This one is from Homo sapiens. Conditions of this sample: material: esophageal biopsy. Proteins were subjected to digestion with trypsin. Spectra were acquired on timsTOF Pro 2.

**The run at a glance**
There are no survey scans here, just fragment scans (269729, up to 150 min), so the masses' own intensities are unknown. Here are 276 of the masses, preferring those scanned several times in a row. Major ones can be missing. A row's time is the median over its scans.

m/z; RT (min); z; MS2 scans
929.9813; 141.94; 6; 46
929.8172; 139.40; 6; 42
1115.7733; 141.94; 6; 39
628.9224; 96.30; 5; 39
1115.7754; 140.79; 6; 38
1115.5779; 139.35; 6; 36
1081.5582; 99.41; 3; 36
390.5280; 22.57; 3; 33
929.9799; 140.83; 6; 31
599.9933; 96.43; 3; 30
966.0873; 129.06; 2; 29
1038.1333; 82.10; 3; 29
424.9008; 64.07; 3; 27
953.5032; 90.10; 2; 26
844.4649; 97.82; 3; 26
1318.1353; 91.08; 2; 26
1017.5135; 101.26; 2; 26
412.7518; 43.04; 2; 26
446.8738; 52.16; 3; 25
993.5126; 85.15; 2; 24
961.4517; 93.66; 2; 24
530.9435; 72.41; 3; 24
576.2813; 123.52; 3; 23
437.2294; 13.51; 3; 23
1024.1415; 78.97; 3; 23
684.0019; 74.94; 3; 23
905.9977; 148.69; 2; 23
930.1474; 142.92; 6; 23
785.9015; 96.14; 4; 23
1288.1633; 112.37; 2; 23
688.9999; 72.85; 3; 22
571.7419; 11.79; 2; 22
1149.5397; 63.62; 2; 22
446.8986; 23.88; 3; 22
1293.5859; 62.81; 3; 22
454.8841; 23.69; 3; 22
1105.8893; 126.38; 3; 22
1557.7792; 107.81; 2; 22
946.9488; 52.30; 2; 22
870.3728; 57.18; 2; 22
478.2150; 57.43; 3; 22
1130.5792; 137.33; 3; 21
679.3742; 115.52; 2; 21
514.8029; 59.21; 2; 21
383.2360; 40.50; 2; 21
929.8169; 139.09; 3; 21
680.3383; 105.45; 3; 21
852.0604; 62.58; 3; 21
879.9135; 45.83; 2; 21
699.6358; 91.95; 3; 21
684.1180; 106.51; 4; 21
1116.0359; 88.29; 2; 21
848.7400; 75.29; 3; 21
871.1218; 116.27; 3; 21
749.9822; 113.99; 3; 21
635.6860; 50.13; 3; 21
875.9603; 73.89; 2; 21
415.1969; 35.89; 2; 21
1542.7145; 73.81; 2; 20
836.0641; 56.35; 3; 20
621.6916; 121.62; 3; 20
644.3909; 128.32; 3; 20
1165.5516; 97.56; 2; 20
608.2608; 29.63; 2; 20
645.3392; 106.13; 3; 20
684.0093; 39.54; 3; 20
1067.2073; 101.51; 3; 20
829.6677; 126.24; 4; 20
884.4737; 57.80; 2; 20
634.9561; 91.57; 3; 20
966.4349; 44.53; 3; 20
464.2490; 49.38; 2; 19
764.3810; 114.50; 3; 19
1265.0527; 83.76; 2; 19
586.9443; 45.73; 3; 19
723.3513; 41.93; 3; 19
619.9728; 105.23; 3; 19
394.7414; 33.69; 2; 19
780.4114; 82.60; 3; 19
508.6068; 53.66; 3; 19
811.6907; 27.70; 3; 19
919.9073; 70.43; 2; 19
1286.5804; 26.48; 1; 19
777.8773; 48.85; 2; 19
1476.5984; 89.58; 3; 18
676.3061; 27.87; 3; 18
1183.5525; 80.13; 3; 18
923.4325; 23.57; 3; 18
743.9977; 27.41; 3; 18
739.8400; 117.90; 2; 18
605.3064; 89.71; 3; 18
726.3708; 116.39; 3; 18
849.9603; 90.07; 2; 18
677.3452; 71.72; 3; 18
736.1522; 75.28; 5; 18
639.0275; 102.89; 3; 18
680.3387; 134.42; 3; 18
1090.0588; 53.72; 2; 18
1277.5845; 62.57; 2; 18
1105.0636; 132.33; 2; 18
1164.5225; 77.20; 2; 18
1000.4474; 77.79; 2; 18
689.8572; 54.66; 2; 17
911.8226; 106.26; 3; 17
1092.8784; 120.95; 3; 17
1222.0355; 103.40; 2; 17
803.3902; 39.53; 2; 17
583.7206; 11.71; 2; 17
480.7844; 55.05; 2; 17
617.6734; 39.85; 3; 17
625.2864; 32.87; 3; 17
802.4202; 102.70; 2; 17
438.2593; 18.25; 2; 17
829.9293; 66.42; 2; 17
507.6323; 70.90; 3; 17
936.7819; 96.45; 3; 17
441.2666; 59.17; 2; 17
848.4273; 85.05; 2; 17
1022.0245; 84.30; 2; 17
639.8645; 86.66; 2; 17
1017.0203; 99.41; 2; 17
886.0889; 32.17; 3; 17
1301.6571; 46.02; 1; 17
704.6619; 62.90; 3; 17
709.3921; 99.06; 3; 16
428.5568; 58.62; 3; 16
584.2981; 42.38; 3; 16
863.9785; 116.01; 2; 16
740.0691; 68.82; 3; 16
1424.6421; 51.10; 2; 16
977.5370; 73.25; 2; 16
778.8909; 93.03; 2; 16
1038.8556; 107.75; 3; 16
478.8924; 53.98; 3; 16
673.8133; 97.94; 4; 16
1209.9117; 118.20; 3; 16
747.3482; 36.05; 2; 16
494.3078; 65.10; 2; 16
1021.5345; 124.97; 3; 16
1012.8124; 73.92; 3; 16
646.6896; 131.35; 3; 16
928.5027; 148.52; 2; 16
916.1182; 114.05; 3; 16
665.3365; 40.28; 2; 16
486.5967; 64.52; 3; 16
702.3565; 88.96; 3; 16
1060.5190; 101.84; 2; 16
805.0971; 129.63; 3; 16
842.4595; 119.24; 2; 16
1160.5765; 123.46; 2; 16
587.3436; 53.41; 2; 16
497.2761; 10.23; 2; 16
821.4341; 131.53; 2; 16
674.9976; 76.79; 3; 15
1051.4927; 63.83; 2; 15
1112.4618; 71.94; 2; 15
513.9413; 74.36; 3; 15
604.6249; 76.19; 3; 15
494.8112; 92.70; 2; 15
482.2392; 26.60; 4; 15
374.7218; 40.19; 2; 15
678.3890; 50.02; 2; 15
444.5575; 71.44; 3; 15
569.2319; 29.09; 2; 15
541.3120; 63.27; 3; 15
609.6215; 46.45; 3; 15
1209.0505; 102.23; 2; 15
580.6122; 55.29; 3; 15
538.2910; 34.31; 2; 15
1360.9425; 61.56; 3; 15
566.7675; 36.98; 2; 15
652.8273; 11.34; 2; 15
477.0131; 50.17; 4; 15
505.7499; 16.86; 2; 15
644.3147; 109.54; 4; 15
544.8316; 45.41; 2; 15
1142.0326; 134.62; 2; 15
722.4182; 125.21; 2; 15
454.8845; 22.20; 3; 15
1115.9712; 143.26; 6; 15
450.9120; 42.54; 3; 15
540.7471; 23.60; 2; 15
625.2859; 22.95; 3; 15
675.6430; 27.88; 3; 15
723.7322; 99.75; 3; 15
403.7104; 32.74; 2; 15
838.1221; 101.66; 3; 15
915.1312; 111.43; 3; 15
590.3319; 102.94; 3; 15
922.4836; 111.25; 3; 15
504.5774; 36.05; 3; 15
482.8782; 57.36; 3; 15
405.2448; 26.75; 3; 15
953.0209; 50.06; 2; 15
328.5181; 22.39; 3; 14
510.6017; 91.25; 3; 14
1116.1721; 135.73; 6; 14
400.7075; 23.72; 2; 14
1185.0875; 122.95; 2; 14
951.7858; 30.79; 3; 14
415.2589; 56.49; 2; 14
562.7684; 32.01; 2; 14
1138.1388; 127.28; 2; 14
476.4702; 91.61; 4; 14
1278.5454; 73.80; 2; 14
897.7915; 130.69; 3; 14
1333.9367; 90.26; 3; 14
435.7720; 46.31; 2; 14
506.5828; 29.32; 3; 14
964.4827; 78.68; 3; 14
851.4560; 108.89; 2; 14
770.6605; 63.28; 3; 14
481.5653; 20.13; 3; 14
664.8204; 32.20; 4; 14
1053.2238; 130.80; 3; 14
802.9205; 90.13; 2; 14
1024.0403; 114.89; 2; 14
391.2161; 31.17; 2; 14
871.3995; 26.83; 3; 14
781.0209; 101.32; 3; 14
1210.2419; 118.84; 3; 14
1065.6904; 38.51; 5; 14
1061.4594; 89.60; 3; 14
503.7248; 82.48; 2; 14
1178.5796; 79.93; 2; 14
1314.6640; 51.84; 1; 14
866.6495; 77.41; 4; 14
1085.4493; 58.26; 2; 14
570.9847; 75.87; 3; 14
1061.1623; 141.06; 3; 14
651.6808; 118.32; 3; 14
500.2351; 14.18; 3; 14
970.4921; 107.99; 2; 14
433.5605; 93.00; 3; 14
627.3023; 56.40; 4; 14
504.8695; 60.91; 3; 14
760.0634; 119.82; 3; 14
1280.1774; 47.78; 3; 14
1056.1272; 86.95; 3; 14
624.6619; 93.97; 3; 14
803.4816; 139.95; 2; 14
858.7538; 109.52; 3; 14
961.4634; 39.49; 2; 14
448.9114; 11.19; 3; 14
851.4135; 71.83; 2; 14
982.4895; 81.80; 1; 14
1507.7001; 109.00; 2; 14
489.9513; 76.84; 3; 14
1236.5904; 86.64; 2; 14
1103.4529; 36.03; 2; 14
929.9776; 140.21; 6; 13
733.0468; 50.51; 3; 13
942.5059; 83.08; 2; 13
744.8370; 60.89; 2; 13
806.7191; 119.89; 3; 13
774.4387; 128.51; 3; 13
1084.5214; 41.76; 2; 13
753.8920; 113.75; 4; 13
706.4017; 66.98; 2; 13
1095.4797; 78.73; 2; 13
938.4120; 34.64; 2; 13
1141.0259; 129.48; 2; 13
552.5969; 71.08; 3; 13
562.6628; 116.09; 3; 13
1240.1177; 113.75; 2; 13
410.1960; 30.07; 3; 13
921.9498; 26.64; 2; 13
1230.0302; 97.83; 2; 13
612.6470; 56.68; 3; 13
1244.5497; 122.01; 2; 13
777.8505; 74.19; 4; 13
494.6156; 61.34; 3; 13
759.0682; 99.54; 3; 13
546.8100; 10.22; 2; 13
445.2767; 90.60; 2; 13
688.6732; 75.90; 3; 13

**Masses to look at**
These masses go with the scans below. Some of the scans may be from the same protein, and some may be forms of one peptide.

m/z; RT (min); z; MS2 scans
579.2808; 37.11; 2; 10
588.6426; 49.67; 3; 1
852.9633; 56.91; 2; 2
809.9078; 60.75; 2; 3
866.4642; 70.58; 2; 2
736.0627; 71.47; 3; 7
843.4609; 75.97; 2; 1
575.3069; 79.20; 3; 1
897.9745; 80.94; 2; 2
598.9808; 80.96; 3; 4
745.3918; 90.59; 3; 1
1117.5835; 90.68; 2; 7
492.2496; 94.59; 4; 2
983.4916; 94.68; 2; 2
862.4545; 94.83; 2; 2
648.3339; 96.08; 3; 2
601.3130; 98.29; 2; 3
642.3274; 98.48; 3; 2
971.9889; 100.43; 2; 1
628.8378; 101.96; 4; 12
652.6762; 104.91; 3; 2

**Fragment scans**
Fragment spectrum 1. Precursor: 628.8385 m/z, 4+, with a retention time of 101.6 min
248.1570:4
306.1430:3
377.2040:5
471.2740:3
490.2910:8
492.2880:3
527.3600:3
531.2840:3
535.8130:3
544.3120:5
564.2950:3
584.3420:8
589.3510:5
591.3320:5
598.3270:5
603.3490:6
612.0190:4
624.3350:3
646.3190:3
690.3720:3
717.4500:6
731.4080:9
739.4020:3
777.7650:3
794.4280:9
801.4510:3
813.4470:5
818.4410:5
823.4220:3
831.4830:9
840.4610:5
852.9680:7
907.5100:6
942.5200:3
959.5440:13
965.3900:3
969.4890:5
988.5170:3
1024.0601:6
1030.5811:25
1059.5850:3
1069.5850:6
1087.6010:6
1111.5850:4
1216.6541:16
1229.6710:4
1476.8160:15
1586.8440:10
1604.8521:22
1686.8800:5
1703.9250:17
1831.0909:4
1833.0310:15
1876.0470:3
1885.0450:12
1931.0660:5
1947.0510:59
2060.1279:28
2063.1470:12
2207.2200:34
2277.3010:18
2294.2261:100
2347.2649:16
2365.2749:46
Fragment ions:
| m/z | ion |
|---|---|
| 248.1570 | y2 +TK |
| 377.2040 | y3 +E |
| 490.2910 | y4 +L |
| 589.3510 | y5 +V |
| 717.4500 | y6 +K |
| 831.4830 | y7 +N |
| 959.5440 | y8 +Q |
| 1087.6010 | y9 +Q |
| 544.3120 | y9 2+ |
| 1216.6541 | y10 +E |
| 1476.8160 | y12 +FL |
| 1604.8521 | y13 +Q |
| 1703.9250 | y14 +V |
| 1947.0510 | y16 +DK |
| 2060.1279 | y17 +I |
| 1030.5811 | y17 2+ |
| 2207.2200 | y18 +F |
| 2294.2261 | y19 +S |
| 2365.2749 | y20 +A |
| 306.1430 | b3 +FAS |
| 942.5200 | y8-NH3 |
| 471.2740 | y8-H2O 2+ |
| 1069.5850 | y9-H2O |
| 1586.8440 | y13-H2O |
| 794.4280 | y13-NH3 2+ |
| 1686.8800 | y14-NH3 |
| 907.5100 | y15-H2O 2+ |
| 2347.2649 | y20-H2O |
| 1059.5850 | b18-H2O 2+ |
| 624.3350 | parent-H2O 4+ |
Peptide call: FASFIDKVQFLEQQNKVLETK
Confidence: secure

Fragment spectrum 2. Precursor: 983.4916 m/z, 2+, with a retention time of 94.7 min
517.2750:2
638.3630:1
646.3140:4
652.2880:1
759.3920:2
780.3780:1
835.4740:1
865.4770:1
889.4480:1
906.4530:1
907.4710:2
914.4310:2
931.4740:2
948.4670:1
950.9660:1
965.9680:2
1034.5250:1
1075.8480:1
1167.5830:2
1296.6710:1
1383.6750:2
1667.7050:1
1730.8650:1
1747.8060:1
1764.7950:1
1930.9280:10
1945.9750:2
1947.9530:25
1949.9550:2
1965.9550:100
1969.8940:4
Fragment ions:
| m/z | ion |
|---|---|
| 517.2750 | y4 |
| 646.3140 | y5 +E |
| 759.3920 | y6 +L |
| 906.4530 | y7 +F |
| 1034.5250 | y8 +Q |
| 889.4480 | y7-NH3 |
| 1383.6750 | y11-NH3 |
| 1730.8650 | y14-NH3 |
| 914.4310 | b8-H2O |
| 780.3780 | b13-H2O 2+ |
| 1965.9550 | parent |
Peptide call: FASFIDKVQFLEQQNK plus an aluminium ion in place of three protons (+23.958 Da), site not determined
Confidence: uncertain

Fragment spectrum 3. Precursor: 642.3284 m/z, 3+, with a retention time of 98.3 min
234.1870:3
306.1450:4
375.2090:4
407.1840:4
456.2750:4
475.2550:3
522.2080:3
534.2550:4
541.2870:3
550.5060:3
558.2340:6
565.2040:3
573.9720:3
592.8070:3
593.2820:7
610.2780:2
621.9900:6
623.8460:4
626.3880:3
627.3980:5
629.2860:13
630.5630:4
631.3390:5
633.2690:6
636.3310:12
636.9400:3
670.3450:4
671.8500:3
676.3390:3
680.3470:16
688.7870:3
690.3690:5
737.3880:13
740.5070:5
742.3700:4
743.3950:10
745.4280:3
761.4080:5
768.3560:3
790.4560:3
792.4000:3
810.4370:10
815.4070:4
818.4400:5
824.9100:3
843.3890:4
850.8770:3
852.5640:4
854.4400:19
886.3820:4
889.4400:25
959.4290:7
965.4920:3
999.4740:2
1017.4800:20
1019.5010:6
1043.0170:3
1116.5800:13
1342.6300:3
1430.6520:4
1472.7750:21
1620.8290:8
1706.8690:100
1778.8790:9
Fragment ions: none
Peptide call: none found

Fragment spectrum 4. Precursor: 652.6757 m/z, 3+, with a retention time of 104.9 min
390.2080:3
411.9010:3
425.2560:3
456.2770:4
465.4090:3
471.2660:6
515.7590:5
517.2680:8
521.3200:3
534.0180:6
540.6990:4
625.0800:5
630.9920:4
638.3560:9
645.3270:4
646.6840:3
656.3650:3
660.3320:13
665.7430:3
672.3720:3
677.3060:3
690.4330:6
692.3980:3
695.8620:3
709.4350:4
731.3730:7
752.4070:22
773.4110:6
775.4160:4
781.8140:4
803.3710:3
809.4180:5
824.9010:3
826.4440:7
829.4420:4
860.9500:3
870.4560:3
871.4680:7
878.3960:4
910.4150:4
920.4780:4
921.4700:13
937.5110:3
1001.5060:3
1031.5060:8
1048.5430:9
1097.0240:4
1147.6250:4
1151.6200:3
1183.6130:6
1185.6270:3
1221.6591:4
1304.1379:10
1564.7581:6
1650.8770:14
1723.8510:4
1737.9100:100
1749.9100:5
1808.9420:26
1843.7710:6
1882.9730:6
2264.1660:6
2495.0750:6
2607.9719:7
Relative to scan 1, this peptide measures about 556.32 Da lighter. Shifted by that mass, divided by the ion's charge: scan 1's y10 to 660.3320 (y5 here), y12 to 920.4780 (y7 here), y13 to 1048.5430 (y8 here), y14 to 1147.6250 (y9 here), y17 2+ to 752.4070 (y12 2+ here).
Fragment ions:
| m/z | ion |
|---|---|
| 517.2680 | y4 |
| 660.3320 | y5 +E(me) |
| 773.4110 | y6 +L |
| 920.4780 | y7 +F |
| 1048.5430 | y8 +Q |
| 1147.6250 | y9 +V |
| 638.3560 | y10 2+ +K |
| 695.8620 | y11 2+ +D |
| 752.4070 | y12 2+ +I |
| 1650.8770 | y13 +F |
| 1737.9100 | y14 +S |
| 1808.9420 | y15 +A |
| 809.4180 | b7 |
| 1183.6130 | b10 +VQF |
| 1031.5060 | y8-NH3 |
| 860.9500 | y14-NH3 2+ |
| 775.4160 | b13-H2O 2+ |
| 646.6840 | parent-H2O 3+ |
| 456.2770 | IDKV internal |
Peptide call: FASFIDKVQFLE(me)QQNK
Confidence: probable

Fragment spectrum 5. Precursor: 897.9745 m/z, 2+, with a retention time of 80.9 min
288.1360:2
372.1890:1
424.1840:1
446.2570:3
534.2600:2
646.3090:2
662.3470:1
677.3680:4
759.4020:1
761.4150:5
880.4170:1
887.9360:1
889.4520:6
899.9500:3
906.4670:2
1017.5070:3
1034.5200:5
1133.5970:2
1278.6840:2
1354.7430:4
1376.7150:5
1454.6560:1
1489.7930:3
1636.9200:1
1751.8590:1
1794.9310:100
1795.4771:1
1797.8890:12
Fragment ions:
| m/z | ion |
|---|---|
| 646.3090 | y5 |
| 759.4020 | y6 +L |
| 906.4670 | y7 +F |
| 1034.5200 | y8 +Q |
| 1133.5970 | y9 +V |
| 1376.7150 | y11 +DK |
| 1489.7930 | y12 +I |
| 534.2600 | b5 |
| 662.3470 | b6 +K |
| 761.4150 | b7 +V |
| 1278.6840 | b11 |
| 372.1890 | y3-NH3 |
| 1017.5070 | y8-NH3 |
| 288.1360 | b3-H2O |
| 889.4520 | parent-NH3 2+ |
| 1794.9310 | parent |
Peptide call: ASFIDKVQFLEQQNK
Confidence: secure

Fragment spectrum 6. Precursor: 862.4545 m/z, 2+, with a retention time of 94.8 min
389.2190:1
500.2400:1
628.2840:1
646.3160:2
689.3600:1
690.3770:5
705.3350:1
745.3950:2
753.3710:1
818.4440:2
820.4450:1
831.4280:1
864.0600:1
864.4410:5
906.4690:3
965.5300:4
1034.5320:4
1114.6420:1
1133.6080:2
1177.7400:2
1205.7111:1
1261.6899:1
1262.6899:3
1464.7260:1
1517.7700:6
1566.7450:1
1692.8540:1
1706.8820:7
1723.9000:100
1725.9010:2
Relative to scan 5, this peptide measures about 71.04 Da lighter. Shared peaks include that scan's y5, y7, y8 and y9. Shifted by that mass: scan 5's b7 to 690.3770 (b6 here).
Fragment ions:
| m/z | ion |
|---|---|
| 389.2190 | y3 +QNK |
| 646.3160 | y5 +EQ |
| 906.4690 | y7 +FL |
| 1034.5320 | y8 +Q |
| 1133.6080 | y9 +V |
| 1261.6899 | y10 +K |
| 745.3950 | y12 2+ +ID |
| 690.3770 | b6 |
| 818.4440 | b7 +Q |
| 500.2400 | y4-NH3 |
| 1723.9000 | parent |
Peptide call: SFIDKVQFLEQQNK
Confidence: probable

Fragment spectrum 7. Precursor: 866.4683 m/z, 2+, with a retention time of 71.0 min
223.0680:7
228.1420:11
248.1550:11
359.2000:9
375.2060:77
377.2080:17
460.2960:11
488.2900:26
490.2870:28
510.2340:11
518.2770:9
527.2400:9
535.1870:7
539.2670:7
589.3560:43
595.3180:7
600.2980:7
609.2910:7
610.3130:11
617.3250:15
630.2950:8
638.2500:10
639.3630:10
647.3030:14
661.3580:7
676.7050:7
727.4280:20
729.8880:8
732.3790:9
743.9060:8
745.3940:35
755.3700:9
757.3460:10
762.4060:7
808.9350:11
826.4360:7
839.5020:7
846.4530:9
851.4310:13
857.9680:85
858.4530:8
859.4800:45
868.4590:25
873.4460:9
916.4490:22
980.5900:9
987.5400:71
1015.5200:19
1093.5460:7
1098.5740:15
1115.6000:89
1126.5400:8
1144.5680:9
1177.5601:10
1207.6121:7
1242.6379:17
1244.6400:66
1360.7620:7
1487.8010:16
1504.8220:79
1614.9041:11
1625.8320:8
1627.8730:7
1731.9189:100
Against scan 1, the neutral mass is about 780.40 Da lighter. Shared peaks include scan 1's y3, y4 and y5.
Fragment ions:
| m/z | ion |
|---|---|
| 377.2080 | y3 +ETK |
| 490.2870 | y4 +L |
| 589.3560 | y5 +V |
| 859.4800 | y7 +NK(fo) |
| 987.5400 | y8 +Q |
| 1115.6000 | y9 +Q |
| 1244.6400 | y10 +E |
| 1504.8220 | y12 +FL |
| 375.2060 | b3 +VQF |
| 488.2900 | b4 +L |
| 617.3250 | b5 +E |
| 745.3940 | b6 +Q |
| 873.4460 | b7 +Q |
| 1242.6379 | b10 +NK(fo)V |
| 727.4280 | y6-H2O |
| 1098.5740 | y9-NH3 |
| 1487.8010 | y12-NH3 |
| 743.9060 | y12-H2O 2+ |
| 600.2980 | b5-NH3 |
| 1126.5400 | b9-NH3 |
| 857.9680 | parent-NH3 2+ |
| 1731.9189 | parent |
Peptide call: VQFLEQQNK(fo)VLETK
Confidence: probable

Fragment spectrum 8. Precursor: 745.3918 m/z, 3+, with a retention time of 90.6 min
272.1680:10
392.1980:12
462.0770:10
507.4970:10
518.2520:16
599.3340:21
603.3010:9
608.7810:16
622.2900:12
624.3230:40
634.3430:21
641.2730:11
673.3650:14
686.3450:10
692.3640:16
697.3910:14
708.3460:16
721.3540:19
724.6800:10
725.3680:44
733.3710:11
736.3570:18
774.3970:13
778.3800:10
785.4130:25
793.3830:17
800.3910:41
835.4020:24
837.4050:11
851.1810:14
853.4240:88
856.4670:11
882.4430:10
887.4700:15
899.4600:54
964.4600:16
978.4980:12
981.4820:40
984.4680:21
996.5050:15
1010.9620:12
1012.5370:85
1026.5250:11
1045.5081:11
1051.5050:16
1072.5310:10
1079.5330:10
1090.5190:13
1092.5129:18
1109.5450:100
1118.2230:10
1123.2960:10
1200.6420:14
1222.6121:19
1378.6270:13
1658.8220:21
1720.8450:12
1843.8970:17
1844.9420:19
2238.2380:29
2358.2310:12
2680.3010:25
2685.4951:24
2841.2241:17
Fragment ions:
| m/z | ion |
|---|---|
| 624.3230 | y6 |
| 725.3680 | y7 +T |
| 853.4240 | y8 +Q |
| 981.4820 | y9 +Q |
| 1109.5450 | y10 +Q |
| 1222.6121 | y11 +L |
| 599.3340 | b5 |
| 785.4130 | b6 +W |
| 899.4600 | b7 +N |
| 1012.5370 | b8 +L |
| 856.4670 | b14 2+ |
| 708.3460 | y7-NH3 |
| 835.4020 | y8-H2O |
| 964.4600 | y9-NH3 |
| 1092.5129 | y10-NH3 |
| 603.3010 | y11-NH3 2+ |
| 887.4700 | y15-H2O 2+ |
| 882.4430 | b7-NH3 |
Peptide call: VLETK(fo)WNLLQQQTTTTSSK
Confidence: favoured
Alternatives: (fo)-VLETKWNLLQQQTTTTSSK, outside chance

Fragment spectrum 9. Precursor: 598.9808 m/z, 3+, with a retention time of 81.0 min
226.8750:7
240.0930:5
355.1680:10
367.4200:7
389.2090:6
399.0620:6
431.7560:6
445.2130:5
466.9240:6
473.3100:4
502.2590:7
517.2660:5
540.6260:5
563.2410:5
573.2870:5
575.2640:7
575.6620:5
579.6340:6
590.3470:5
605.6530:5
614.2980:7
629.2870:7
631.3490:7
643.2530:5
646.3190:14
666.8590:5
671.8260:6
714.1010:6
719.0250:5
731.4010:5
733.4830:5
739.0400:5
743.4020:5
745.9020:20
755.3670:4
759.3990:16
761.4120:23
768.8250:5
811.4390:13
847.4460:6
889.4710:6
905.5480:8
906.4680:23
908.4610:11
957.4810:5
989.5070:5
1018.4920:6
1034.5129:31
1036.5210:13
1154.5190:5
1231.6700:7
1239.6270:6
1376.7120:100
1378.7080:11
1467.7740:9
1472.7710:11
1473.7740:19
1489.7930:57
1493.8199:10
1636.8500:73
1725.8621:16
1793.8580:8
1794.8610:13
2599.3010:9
The same neutral mass as scan 5, at another charge and at about the same time. Recurring here: that scan's b7, y5, y6, y7, y8, y11 and y12.
Fragment ions:
| m/z | ion |
|---|---|
| 389.2090 | y3 +QNK |
| 517.2660 | y4 +Q |
| 646.3190 | y5 +E |
| 759.3990 | y6 +L |
| 906.4680 | y7 +F |
| 1034.5129 | y8 +Q |
| 631.3490 | y10 2+ +KV |
| 1376.7120 | y11 +D |
| 1489.7930 | y12 +I |
| 1636.8500 | y13 +F |
| 761.4120 | b7 |
| 889.4710 | b8 +Q |
| 1036.5210 | b9 +F |
| 629.2870 | y5-NH3 |
| 445.2130 | y7-NH3 2+ |
| 1472.7710 | y12-NH3 |
| 743.4020 | b7-H2O |
| 1473.7740 | y12-NH3 isotope |
Peptide call: ASFIDKVQFLEQQNK
Confidence: secure

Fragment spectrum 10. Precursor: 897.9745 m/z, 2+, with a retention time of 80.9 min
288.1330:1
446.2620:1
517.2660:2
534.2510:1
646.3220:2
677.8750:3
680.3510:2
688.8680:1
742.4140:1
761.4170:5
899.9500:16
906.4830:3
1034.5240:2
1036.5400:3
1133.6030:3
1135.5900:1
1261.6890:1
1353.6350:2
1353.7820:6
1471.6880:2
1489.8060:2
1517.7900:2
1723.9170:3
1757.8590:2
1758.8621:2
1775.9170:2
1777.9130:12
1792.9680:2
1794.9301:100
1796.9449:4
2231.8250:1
The same precursor as scan 5 and at about the same time. Shared peaks include that scan's b5, b7, y5, y7, y8, y9 and y12.
Fragment ions:
| m/z | ion |
|---|---|
| 517.2660 | y4 |
| 646.3220 | y5 +E |
| 906.4830 | y7 +FL |
| 1034.5240 | y8 +Q |
| 1133.6030 | y9 +V |
| 1261.6890 | y10 +K |
| 688.8680 | y11 2+ +D |
| 1489.8060 | y12 +I |
| 1723.9170 | y14 +SF |
| 534.2510 | b5 |
| 761.4170 | b7 +KV |
| 1036.5400 | b9 +QF |
| 680.3510 | y11-NH3 2+ |
| 288.1330 | b3-H2O |
| 1517.7900 | b13-NH3 |
| 1794.9301 | parent |
Peptide call: ASFIDKVQFLEQQNK
Confidence: secure

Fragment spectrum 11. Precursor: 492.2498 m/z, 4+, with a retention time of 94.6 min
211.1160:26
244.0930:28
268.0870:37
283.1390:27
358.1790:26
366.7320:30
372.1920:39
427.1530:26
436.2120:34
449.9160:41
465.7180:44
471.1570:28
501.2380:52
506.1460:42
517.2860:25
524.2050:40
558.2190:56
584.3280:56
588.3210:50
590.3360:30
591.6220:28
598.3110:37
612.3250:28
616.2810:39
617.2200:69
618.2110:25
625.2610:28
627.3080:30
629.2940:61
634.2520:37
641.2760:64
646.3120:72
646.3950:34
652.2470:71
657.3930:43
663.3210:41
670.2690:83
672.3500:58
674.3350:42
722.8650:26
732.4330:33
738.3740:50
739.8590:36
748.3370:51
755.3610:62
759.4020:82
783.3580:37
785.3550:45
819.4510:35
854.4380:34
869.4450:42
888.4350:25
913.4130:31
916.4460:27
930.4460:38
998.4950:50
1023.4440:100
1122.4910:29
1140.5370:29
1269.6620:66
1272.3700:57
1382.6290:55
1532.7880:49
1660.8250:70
Fragment ions:
| m/z | ion |
|---|---|
| 670.2690 | y5 |
| 783.3580 | y6 +L |
| 465.7180 | y7 2+ +F |
| 1660.8250 | y13 |
| 372.1920 | y3-NH3 |
| 913.4130 | y7-NH3 |
| 1140.5370 | y9-NH3 |
| 663.3210 | b6-H2O |
Peptide call: FASFIDKVQFLEQQNK + an aluminium ion in place of three protons (+23.958 Da) (site open)
Confidence: uncertain

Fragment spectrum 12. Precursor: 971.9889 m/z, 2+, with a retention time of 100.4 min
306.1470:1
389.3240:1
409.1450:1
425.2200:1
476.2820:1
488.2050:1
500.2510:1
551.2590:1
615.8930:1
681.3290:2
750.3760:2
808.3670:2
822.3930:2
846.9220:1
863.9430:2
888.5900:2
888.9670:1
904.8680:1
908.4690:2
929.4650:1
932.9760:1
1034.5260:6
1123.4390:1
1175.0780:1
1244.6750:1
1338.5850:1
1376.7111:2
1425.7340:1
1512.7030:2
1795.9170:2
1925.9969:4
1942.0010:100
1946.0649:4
Fragment ions:
| m/z | ion |
|---|---|
| 1034.5260 | y8 |
| 1376.7111 | y11 +DKV |
| 306.1470 | b3 +FAS |
| 681.3290 | b6 +FID |
| 1425.7340 | b12 |
| 1795.9170 | b15 +QQN |
| 500.2510 | y4-NH3 |
| 1244.6750 | y10-NH3 |
| 888.9670 | y15-H2O 2+ |
| 1942.0010 | parent |
Peptide call: FASFIDKVQFLEQQNK via the M+1 peak
Confidence: uncertain

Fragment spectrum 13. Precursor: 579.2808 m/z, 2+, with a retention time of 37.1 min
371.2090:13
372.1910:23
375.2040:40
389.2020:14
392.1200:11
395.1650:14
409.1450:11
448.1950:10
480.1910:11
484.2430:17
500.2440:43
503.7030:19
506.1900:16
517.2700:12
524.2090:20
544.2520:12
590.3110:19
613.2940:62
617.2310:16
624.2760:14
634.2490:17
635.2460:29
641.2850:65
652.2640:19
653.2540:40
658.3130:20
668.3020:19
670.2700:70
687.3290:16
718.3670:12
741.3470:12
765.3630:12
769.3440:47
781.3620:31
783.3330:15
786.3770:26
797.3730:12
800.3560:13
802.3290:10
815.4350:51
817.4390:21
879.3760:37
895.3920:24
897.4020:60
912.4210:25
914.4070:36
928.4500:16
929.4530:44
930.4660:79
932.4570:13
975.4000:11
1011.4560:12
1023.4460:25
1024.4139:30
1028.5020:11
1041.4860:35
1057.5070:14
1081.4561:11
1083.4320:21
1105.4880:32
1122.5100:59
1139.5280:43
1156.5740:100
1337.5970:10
Fragment ions:
| m/z | ion |
|---|---|
| 517.2700 | y4 |
| 670.2700 | y5 +E(al) |
| 375.2040 | b3 +VQF |
| 641.2850 | b5 +LE(al) |
| 769.3440 | b6 +Q |
| 897.4020 | b7 +Q |
| 1011.4560 | b8 +N |
| 372.1910 | y3-NH3 |
| 500.2440 | y4-NH3 |
| 652.2640 | y5-H2O |
| 653.2540 | y5-NH3 |
| 912.4210 | y7-H2O |
| 613.2940 | a5 |
| 741.3470 | a6 |
Peptide call: VQFLEQQNK with an aluminium ion in place of three protons (+23.958 Da); the site is not settled
Confidence: probable

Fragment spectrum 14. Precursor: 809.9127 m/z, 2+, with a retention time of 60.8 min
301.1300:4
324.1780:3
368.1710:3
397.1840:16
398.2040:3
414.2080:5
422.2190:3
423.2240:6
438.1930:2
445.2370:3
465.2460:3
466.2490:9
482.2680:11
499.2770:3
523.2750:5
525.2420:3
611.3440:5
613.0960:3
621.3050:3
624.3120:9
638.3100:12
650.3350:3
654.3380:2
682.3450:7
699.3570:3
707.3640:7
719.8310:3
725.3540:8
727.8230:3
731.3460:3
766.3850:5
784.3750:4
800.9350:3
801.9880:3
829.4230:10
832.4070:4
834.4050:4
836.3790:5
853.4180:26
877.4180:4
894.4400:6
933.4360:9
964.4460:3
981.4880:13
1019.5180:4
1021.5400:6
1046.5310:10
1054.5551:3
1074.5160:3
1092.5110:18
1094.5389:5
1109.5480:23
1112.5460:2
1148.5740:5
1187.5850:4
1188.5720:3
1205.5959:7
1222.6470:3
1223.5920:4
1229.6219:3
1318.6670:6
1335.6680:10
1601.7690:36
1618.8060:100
Fragment ions:
| m/z | ion |
|---|---|
| 422.2190 | y4 |
| 523.2750 | y5 +T |
| 624.3120 | y6 +T |
| 725.3540 | y7 +T |
| 853.4180 | y8 +Q |
| 981.4880 | y9 +Q |
| 1092.5110 | y10 +Q(-nh3) |
| 1205.5959 | y11 +L |
| 1318.6670 | y12 +L |
| 301.1300 | b2 +WN |
| 414.2080 | b3 +L |
| 766.3850 | b6 +LQ(-nh3)Q |
| 894.4400 | b7 +Q |
| 707.3640 | y7-H2O |
| 836.3790 | y8-NH3 |
| 964.4460 | y9-NH3 |
| 1074.5160 | y10-H2O |
| 1187.5850 | y11-H2O |
| 1188.5720 | y11-NH3 |
| 397.1840 | b3-NH3 |
| 621.3050 | b5-NH3 |
| 877.4180 | b7-NH3 |
Peptide call: WNLLQ(-nh3)QQTTTTSSK
Confidence: favoured

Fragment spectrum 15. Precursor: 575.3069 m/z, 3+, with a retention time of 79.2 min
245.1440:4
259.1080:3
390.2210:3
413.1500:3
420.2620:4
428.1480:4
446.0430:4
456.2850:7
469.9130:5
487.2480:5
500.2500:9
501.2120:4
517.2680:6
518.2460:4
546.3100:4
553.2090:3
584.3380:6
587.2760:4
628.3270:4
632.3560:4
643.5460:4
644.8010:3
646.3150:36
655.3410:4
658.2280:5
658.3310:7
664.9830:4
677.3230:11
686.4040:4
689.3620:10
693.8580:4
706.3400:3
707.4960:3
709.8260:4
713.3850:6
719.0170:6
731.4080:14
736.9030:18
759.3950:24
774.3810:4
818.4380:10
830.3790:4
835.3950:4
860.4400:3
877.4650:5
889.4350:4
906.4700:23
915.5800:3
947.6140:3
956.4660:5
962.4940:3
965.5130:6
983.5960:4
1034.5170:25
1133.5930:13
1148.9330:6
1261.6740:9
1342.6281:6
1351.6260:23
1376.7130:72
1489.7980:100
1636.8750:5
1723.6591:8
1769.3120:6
The same neutral mass as scan 6, in a different charge state, but 16 min earlier. The peaks in common include scan 6's b7, y5, y7, y8, y9 and y10.
Fragment ions:
| m/z | ion |
|---|---|
| 517.2680 | y4 |
| 646.3150 | y5 +E |
| 759.3950 | y6 +L |
| 906.4700 | y7 +F |
| 1034.5170 | y8 +Q |
| 1133.5930 | y9 +V |
| 1261.6740 | y10 +K |
| 1376.7130 | y11 +D |
| 1489.7980 | y12 +I |
| 1636.8750 | y13 +F |
| 818.4380 | b7 |
| 965.5130 | b8 +F |
| 500.2500 | y4-NH3 |
| 889.4350 | y7-NH3 |
| 736.9030 | y12-NH3 2+ |
Peptide call: SFIDKVQFLEQQNK
Confidence: secure

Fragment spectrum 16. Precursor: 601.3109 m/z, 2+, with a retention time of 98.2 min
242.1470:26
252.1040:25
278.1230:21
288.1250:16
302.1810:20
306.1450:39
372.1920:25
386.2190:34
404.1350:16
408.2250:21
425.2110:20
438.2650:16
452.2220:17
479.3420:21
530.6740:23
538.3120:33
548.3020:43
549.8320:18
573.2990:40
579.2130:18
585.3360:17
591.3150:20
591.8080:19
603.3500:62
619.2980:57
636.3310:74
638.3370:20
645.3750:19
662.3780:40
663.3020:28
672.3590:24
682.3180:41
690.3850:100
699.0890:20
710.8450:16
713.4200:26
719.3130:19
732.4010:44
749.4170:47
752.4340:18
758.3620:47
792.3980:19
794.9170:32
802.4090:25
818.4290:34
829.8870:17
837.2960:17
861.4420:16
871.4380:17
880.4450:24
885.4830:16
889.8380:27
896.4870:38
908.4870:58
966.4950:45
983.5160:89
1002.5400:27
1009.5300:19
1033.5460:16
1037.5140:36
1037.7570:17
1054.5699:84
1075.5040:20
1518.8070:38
Compared with scan 1, the neutral mass is about 1310.72 Da lighter. Shared peaks include that scan's b3. Shifted by that mass: scan 1's y16 to 636.3310 (y5 here), y17 to 749.4170 (y6 here), y18 to 896.4870 (y7 here), y19 to 983.5160 (y8 here), y20 to 1054.5699 (y9 here).
Fragment ions:
| m/z | ion |
|---|---|
| 636.3310 | y5 |
| 749.4170 | y6 +I |
| 896.4870 | y7 +F |
| 983.5160 | y8 +S |
| 1054.5699 | y9 +A |
| 306.1450 | b3 +FAS |
| 908.4870 | b8 |
| 732.4010 | y6-NH3 |
| 966.4950 | y8-NH3 |
| 1037.5140 | y9-NH3 |
| 792.3980 | b7-NH3 |
Peptide call: FASFIDKVQF
Confidence: secure

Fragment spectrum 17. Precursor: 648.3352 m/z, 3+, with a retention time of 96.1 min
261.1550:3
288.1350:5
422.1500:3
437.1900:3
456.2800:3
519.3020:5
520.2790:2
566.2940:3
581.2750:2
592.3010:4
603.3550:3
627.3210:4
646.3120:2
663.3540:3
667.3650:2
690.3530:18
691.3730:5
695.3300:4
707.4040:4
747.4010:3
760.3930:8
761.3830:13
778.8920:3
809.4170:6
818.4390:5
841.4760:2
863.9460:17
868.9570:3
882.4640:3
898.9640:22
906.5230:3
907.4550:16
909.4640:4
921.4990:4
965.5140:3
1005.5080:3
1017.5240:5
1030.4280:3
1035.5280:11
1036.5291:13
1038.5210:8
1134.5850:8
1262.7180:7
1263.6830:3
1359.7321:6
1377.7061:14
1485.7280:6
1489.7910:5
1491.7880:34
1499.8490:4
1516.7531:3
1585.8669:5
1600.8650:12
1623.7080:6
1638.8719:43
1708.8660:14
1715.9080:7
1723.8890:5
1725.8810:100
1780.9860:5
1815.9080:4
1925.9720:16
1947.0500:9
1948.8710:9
Fragment ions:
| m/z | ion |
|---|---|
| 261.1550 | y2 +NK |
| 760.3930 | y6 |
| 907.4550 | y7 +F |
| 1035.5280 | y8 +Q |
| 1134.5850 | y9 +V |
| 1377.7061 | y11 +DK |
| 566.2940 | b5 |
| 809.4170 | b7 +DK |
| 1036.5291 | b9 +VQ |
| 592.3010 | b10 2+ +F |
| 898.9640 | b15 2+ |
| 288.1350 | b3-H2O |
Peptide call: FASFIDKVQFLEQ(deam)QNK
Confidence: outside chance
Alternatives: FASFIDKVQFLEQQ(deam)NK, outside chance; FASFIDKVQFLEQQN(deam)K, outside chance

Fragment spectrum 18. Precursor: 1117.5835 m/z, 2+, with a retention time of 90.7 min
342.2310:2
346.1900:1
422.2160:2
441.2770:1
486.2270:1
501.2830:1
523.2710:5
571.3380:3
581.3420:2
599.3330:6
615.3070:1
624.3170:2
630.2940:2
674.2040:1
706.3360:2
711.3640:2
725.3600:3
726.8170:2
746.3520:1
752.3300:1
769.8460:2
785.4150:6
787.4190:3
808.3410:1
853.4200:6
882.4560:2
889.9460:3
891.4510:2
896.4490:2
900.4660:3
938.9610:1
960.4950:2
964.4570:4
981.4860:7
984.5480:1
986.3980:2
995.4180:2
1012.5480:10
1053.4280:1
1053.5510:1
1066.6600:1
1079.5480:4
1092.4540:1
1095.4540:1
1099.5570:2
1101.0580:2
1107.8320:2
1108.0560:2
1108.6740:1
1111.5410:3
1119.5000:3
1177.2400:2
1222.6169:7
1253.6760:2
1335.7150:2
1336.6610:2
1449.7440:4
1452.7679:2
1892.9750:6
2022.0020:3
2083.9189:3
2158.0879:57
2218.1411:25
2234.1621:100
Fragment ions:
| m/z | ion |
|---|---|
| 422.2160 | y4 |
| 523.2710 | y5 +T |
| 624.3170 | y6 +T |
| 725.3600 | y7 +T |
| 853.4200 | y8 +Q |
| 981.4860 | y9 +Q |
| 1222.6169 | y11 +LQ |
| 1335.7150 | y12 +L |
| 1449.7440 | y13 +N |
| 896.4490 | y15 2+ +K(fo)W |
| 1892.9750 | y16 +T |
| 2022.0020 | y17 +E |
| 599.3330 | b5 |
| 785.4150 | b6 +W |
| 1012.5480 | b8 +NL |
| 1253.6760 | b10 +LQ |
| 964.4570 | y9-NH3 |
| 571.3380 | a5 |
| 984.5480 | a8 |
| 2234.1621 | parent |
| 486.2270 | QQQT internal |
Peptide call: VLETK(fo)WNLLQQQTTTTSSK
Confidence: probable

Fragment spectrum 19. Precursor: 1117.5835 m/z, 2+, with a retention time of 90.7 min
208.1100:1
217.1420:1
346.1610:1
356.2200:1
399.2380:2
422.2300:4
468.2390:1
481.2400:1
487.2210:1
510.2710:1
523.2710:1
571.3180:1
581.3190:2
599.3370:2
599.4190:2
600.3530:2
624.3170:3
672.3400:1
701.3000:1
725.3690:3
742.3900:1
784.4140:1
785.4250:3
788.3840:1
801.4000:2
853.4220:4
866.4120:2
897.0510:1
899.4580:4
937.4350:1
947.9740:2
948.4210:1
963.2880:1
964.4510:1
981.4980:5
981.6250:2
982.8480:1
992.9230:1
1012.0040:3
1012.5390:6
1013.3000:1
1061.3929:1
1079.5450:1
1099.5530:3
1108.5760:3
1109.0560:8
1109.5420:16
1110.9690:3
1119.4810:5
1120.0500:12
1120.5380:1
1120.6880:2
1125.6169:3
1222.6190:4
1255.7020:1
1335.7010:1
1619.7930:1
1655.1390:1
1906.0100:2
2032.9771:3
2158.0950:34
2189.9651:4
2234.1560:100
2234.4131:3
The same precursor as scan 18 and at about the same time. The peaks in common include that scan's b8, y5, y6, y7, y8, y9, y11 and y12.
Fragment ions:
| m/z | ion |
|---|---|
| 422.2300 | y4 |
| 523.2710 | y5 +T |
| 624.3170 | y6 +T |
| 725.3690 | y7 +T |
| 853.4220 | y8 +Q |
| 981.4980 | y9 +Q |
| 1109.5420 | y10 +Q |
| 1222.6190 | y11 +L |
| 1335.7010 | y12 +L |
| 599.3370 | b5 |
| 785.4250 | b6 +W |
| 899.4580 | b7 +N |
| 1012.5390 | b8 +L |
| 1125.6169 | b9 +L |
| 964.4510 | y9-NH3 |
| 581.3190 | b5-H2O |
| 1108.5760 | parent-H2O 2+ |
| 1109.0560 | parent-NH3 2+ |
| 2234.1560 | parent |
Peptide call: VLETK(fo)WNLLQQQTTTTSSK
Confidence: uncertain
Alternatives: (fo)-VLETKWNLLQQQTTTTSSK, outside chance

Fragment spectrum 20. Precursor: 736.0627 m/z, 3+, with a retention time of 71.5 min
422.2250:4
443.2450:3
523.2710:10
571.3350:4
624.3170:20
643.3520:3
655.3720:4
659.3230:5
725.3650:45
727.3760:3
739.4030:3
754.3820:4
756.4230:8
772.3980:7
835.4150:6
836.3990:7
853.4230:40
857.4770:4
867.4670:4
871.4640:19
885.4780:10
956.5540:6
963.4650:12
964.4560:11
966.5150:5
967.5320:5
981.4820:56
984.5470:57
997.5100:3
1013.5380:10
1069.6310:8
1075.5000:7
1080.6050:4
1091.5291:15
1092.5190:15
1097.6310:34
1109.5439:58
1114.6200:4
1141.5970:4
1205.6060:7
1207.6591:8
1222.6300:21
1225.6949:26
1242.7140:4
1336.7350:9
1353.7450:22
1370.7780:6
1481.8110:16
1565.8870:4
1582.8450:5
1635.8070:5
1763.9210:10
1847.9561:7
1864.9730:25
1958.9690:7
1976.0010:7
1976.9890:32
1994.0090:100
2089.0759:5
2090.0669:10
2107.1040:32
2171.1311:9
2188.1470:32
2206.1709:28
Relative to scan 18, this peptide measures about 27.99 Da lighter. Shared peaks include scan 18's y4, y5, y6, y7, y8, y9 and y11. Moved by the same mass: that scan's b8 to 984.5470, b10 to 1225.6949, y16 to 1864.9730, y17 to 1994.0090.
Fragment ions:
| m/z | ion |
|---|---|
| 422.2250 | y4 |
| 523.2710 | y5 +T |
| 624.3170 | y6 +T |
| 725.3650 | y7 +T |
| 853.4230 | y8 +Q |
| 981.4820 | y9 +Q |
| 1109.5439 | y10 +Q |
| 1222.6300 | y11 +L |
| 1763.9210 | y15 |
| 1864.9730 | y16 +T |
| 1994.0090 | y17 +E |
| 997.5100 | y17 2+ |
| 2107.1040 | y18 +L |
| 443.2450 | b4 |
| 871.4640 | b7 +KWN |
| 984.5470 | b8 +L |
| 1097.6310 | b9 +L |
| 1225.6949 | b10 +Q |
| 1353.7450 | b11 +Q |
| 1481.8110 | b12 +Q |
| 1582.8450 | b13 +T |
| 835.4150 | y8-H2O |
| 836.3990 | y8-NH3 |
| 963.4650 | y9-H2O |
| 964.4560 | y9-NH3 |
| 1091.5291 | y10-H2O |
| 1092.5190 | y10-NH3 |
| 1205.6060 | y11-NH3 |
| 1847.9561 | y16-NH3 |
| 1976.0010 | y17-H2O |
| 1976.9890 | y17-NH3 |
| 2089.0759 | y18-H2O |
| 2090.0669 | y18-NH3 |
| 739.4030 | b6-H2O |
| 967.5320 | b8-NH3 |
| 1080.6050 | b9-NH3 |
| 1336.7350 | b11-NH3 |
| 956.5540 | a8 |
| 1069.6310 | a9 |
| 2206.1709 | parent |
Peptide call: VLETKWNLLQQQTTTTSSK
Confidence: secure

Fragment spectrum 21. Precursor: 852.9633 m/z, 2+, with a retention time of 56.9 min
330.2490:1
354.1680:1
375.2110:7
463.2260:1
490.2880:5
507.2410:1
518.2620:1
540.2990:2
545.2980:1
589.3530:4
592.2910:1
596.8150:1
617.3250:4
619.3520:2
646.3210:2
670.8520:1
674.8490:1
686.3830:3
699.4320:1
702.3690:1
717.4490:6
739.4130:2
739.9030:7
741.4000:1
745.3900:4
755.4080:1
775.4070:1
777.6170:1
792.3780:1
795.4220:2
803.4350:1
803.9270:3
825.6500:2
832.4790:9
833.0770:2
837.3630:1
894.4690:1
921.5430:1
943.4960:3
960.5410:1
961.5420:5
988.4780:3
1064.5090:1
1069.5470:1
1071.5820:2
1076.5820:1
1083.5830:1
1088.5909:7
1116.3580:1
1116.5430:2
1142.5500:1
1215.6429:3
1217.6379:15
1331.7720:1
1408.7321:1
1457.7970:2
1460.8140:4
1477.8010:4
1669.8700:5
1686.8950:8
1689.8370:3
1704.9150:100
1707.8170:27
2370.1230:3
Against scan 7, the neutral mass is about 27.01 Da lighter. Shared peaks include that scan's b5, b6, y4 and y5. Shifted by that mass: that scan's b10 to 1215.6429, y7 to 832.4790, y8 to 960.5410, y9 to 1088.5909, y10 to 1217.6379.
Fragment ions:
| m/z | ion |
|---|---|
| 490.2880 | y4 |
| 589.3530 | y5 +V |
| 717.4490 | y6 +K |
| 832.4790 | y7 +N(deam) |
| 960.5410 | y8 +Q |
| 1088.5909 | y9 +Q |
| 1217.6379 | y10 +E |
| 1477.8010 | y12 +FL |
| 739.4130 | y12 2+ |
| 803.4350 | y13 2+ +Q |
| 617.3250 | b5 |
| 745.3900 | b6 +Q |
| 988.4780 | b8 +QN(deam) |
| 1215.6429 | b10 +KV |
| 699.4320 | y6-H2O |
| 943.4960 | y8-NH3 |
| 1071.5820 | y9-NH3 |
| 1704.9150 | parent |
| 518.2620 | QFLE internal |
Peptide call: VQFLEQQN(deam)KVLETK
Confidence: secure

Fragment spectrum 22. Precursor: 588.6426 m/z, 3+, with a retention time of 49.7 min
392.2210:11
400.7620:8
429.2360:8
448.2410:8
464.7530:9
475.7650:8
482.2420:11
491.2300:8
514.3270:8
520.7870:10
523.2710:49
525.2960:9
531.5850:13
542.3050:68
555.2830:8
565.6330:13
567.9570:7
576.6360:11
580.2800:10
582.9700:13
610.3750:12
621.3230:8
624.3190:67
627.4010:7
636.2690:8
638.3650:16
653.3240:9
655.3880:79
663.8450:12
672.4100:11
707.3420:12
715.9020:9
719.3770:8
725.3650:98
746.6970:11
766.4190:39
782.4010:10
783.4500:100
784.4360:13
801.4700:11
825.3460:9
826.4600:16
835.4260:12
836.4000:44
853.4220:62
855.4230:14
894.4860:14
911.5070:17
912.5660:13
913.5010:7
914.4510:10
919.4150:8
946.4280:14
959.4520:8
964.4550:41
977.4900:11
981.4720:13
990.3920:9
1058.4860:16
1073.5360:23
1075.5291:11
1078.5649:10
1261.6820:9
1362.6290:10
Against scan 20, the neutral mass is about 442.26 Da lighter. Recurring here: that scan's y5, y6, y7, y8 and y9. Moved by the same mass: scan 20's b10 to 783.4500 (b6 here).
Fragment ions:
| m/z | ion |
|---|---|
| 523.2710 | y5 |
| 624.3190 | y6 +T |
| 725.3650 | y7 +T |
| 853.4220 | y8 +Q |
| 981.4720 | y9 +Q |
| 542.3050 | b4 |
| 655.3880 | b5 +L |
| 783.4500 | b6 +Q |
| 911.5070 | b7 +Q |
| 836.4000 | y8-NH3 |
| 964.4550 | y9-NH3 |
| 482.2420 | y9-H2O 2+ |
| 638.3650 | b5-NH3 |
| 766.4190 | b6-NH3 |
| 894.4860 | b7-NH3 |
| 582.9700 | parent-NH3 3+ |
Peptide call: KWNLLQQQTTTTSSK
Confidence: secure

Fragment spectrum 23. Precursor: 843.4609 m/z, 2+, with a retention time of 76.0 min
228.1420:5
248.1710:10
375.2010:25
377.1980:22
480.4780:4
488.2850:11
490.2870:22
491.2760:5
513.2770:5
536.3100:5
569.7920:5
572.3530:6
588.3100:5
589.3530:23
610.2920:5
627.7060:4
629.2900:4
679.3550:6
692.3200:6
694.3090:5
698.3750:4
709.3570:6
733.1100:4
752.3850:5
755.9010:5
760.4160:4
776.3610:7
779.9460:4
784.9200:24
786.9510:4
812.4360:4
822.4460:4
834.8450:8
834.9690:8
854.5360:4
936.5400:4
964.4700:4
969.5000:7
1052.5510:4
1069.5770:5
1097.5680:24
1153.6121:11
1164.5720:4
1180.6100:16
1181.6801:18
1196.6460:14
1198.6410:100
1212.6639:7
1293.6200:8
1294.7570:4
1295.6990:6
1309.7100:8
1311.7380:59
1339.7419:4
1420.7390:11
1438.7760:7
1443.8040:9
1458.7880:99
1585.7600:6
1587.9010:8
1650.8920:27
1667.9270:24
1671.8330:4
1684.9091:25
Compared with scan 21, the neutral mass is about 19.00 Da lighter. The peaks in common include that scan's y4 and y5. Moved by the same mass: scan 21's b10 to 1196.6460, y10 to 1198.6410, y12 to 1458.7880.
Fragment ions:
| m/z | ion |
|---|---|
| 377.1980 | y3 +ETK |
| 490.2870 | y4 +L |
| 589.3530 | y5 +V |
| 1198.6410 | y10 |
| 1311.7380 | y11 +L |
| 1458.7880 | y12 +F |
| 375.2010 | b3 +VQF |
| 488.2850 | b4 +L |
| 1097.5680 | b9 |
| 1196.6460 | b10 +V |
| 1309.7100 | b11 +L |
| 1438.7760 | b12 +E |
| 1180.6100 | y10-H2O |
| 784.9200 | y13-H2O 2+ |
| 709.3570 | b6-H2O |
| 1420.7390 | b12-H2O |
| 1069.5770 | a9 |
Peptide call: VQFLE(-h2o)QQNKVLETK
Confidence: probable

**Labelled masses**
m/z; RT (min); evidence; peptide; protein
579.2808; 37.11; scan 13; VQFLEQQNK plus an aluminium ion in place of three protons (+23.958 Da), site not determined; KRT4 (or a close relative), a contaminant
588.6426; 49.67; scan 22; KWNLLQQQTTTTSSK; KRT4 (or a close relative), a contaminant
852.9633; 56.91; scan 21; VQFLEQQN(deam)KVLETK; KRT4 (or a close relative), a contaminant
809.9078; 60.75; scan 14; WNLLQ(-nh3)QQTTTTSSK (uncertain); KRT4 (or a close relative), a contaminant, if the peptide is right
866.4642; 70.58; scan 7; VQFLEQQNK(fo)VLETK; KRT4 (or a close relative), a contaminant
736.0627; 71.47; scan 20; VLETKWNLLQQQTTTTSSK; KRT4 (or a close relative), a contaminant
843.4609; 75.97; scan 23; VQFLE(-h2o)QQNKVLETK; KRT4 (or a close relative), a contaminant
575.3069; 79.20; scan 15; SFIDKVQFLEQQNK; KRT4 (or a close relative), a contaminant
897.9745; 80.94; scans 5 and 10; ASFIDKVQFLEQQNK; KRT4 (or a close relative), a contaminant
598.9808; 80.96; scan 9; ASFIDKVQFLEQQNK; KRT4 (or a close relative), a contaminant
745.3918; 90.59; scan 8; VLETK(fo)WNLLQQQTTTTSSK (site uncertain); KRT4 (or a close relative), a contaminant
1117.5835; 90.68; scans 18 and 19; VLETK(fo)WNLLQQQTTTTSSK; KRT4 (or a close relative), a contaminant
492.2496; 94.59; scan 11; FASFIDKVQFLEQQNK with an aluminium ion in place of three protons (+23.958 Da) (unlocalised) (only a guess); KRT4 (or a close relative), a contaminant, if the peptide is right
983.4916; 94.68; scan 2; FASFIDKVQFLEQQNK with an aluminium ion in place of three protons (+23.958 Da) (unlocalised) (only a guess); KRT4 (or a close relative), a contaminant, if the peptide is right
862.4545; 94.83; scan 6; SFIDKVQFLEQQNK; KRT4 (or a close relative), a contaminant
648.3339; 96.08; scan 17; FASFIDKVQFLEQ(deam)QNK (only a guess); KRT4 (or a close relative), a contaminant, if the peptide is right
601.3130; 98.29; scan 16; FASFIDKVQF; KRT4 (or a close relative), a contaminant
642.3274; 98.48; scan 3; no label; -
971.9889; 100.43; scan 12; FASFIDKVQFLEQQNK via the M+1 peak (uncertain); KRT4 (or a close relative), a contaminant, if the peptide is right
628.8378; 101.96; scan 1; FASFIDKVQFLEQQNKVLETK; KRT4 (or a close relative), a contaminant
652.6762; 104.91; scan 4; FASFIDKVQFLE(me)QQNK; KRT4 (or a close relative), a contaminant

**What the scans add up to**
- Scans 1, 4, 5, 6, 7, 8, 9, 10, 13, 15, 16, 18, 19, 20, 21, 22 and 23: 9 peptides of Keratin, type II cytoskeletal 4 (KRT4, P19013), a common contaminant. These scans cover residues 148-182 of its 520 residues. Scans 2, 11, 12, 14 and 17 may belong here too.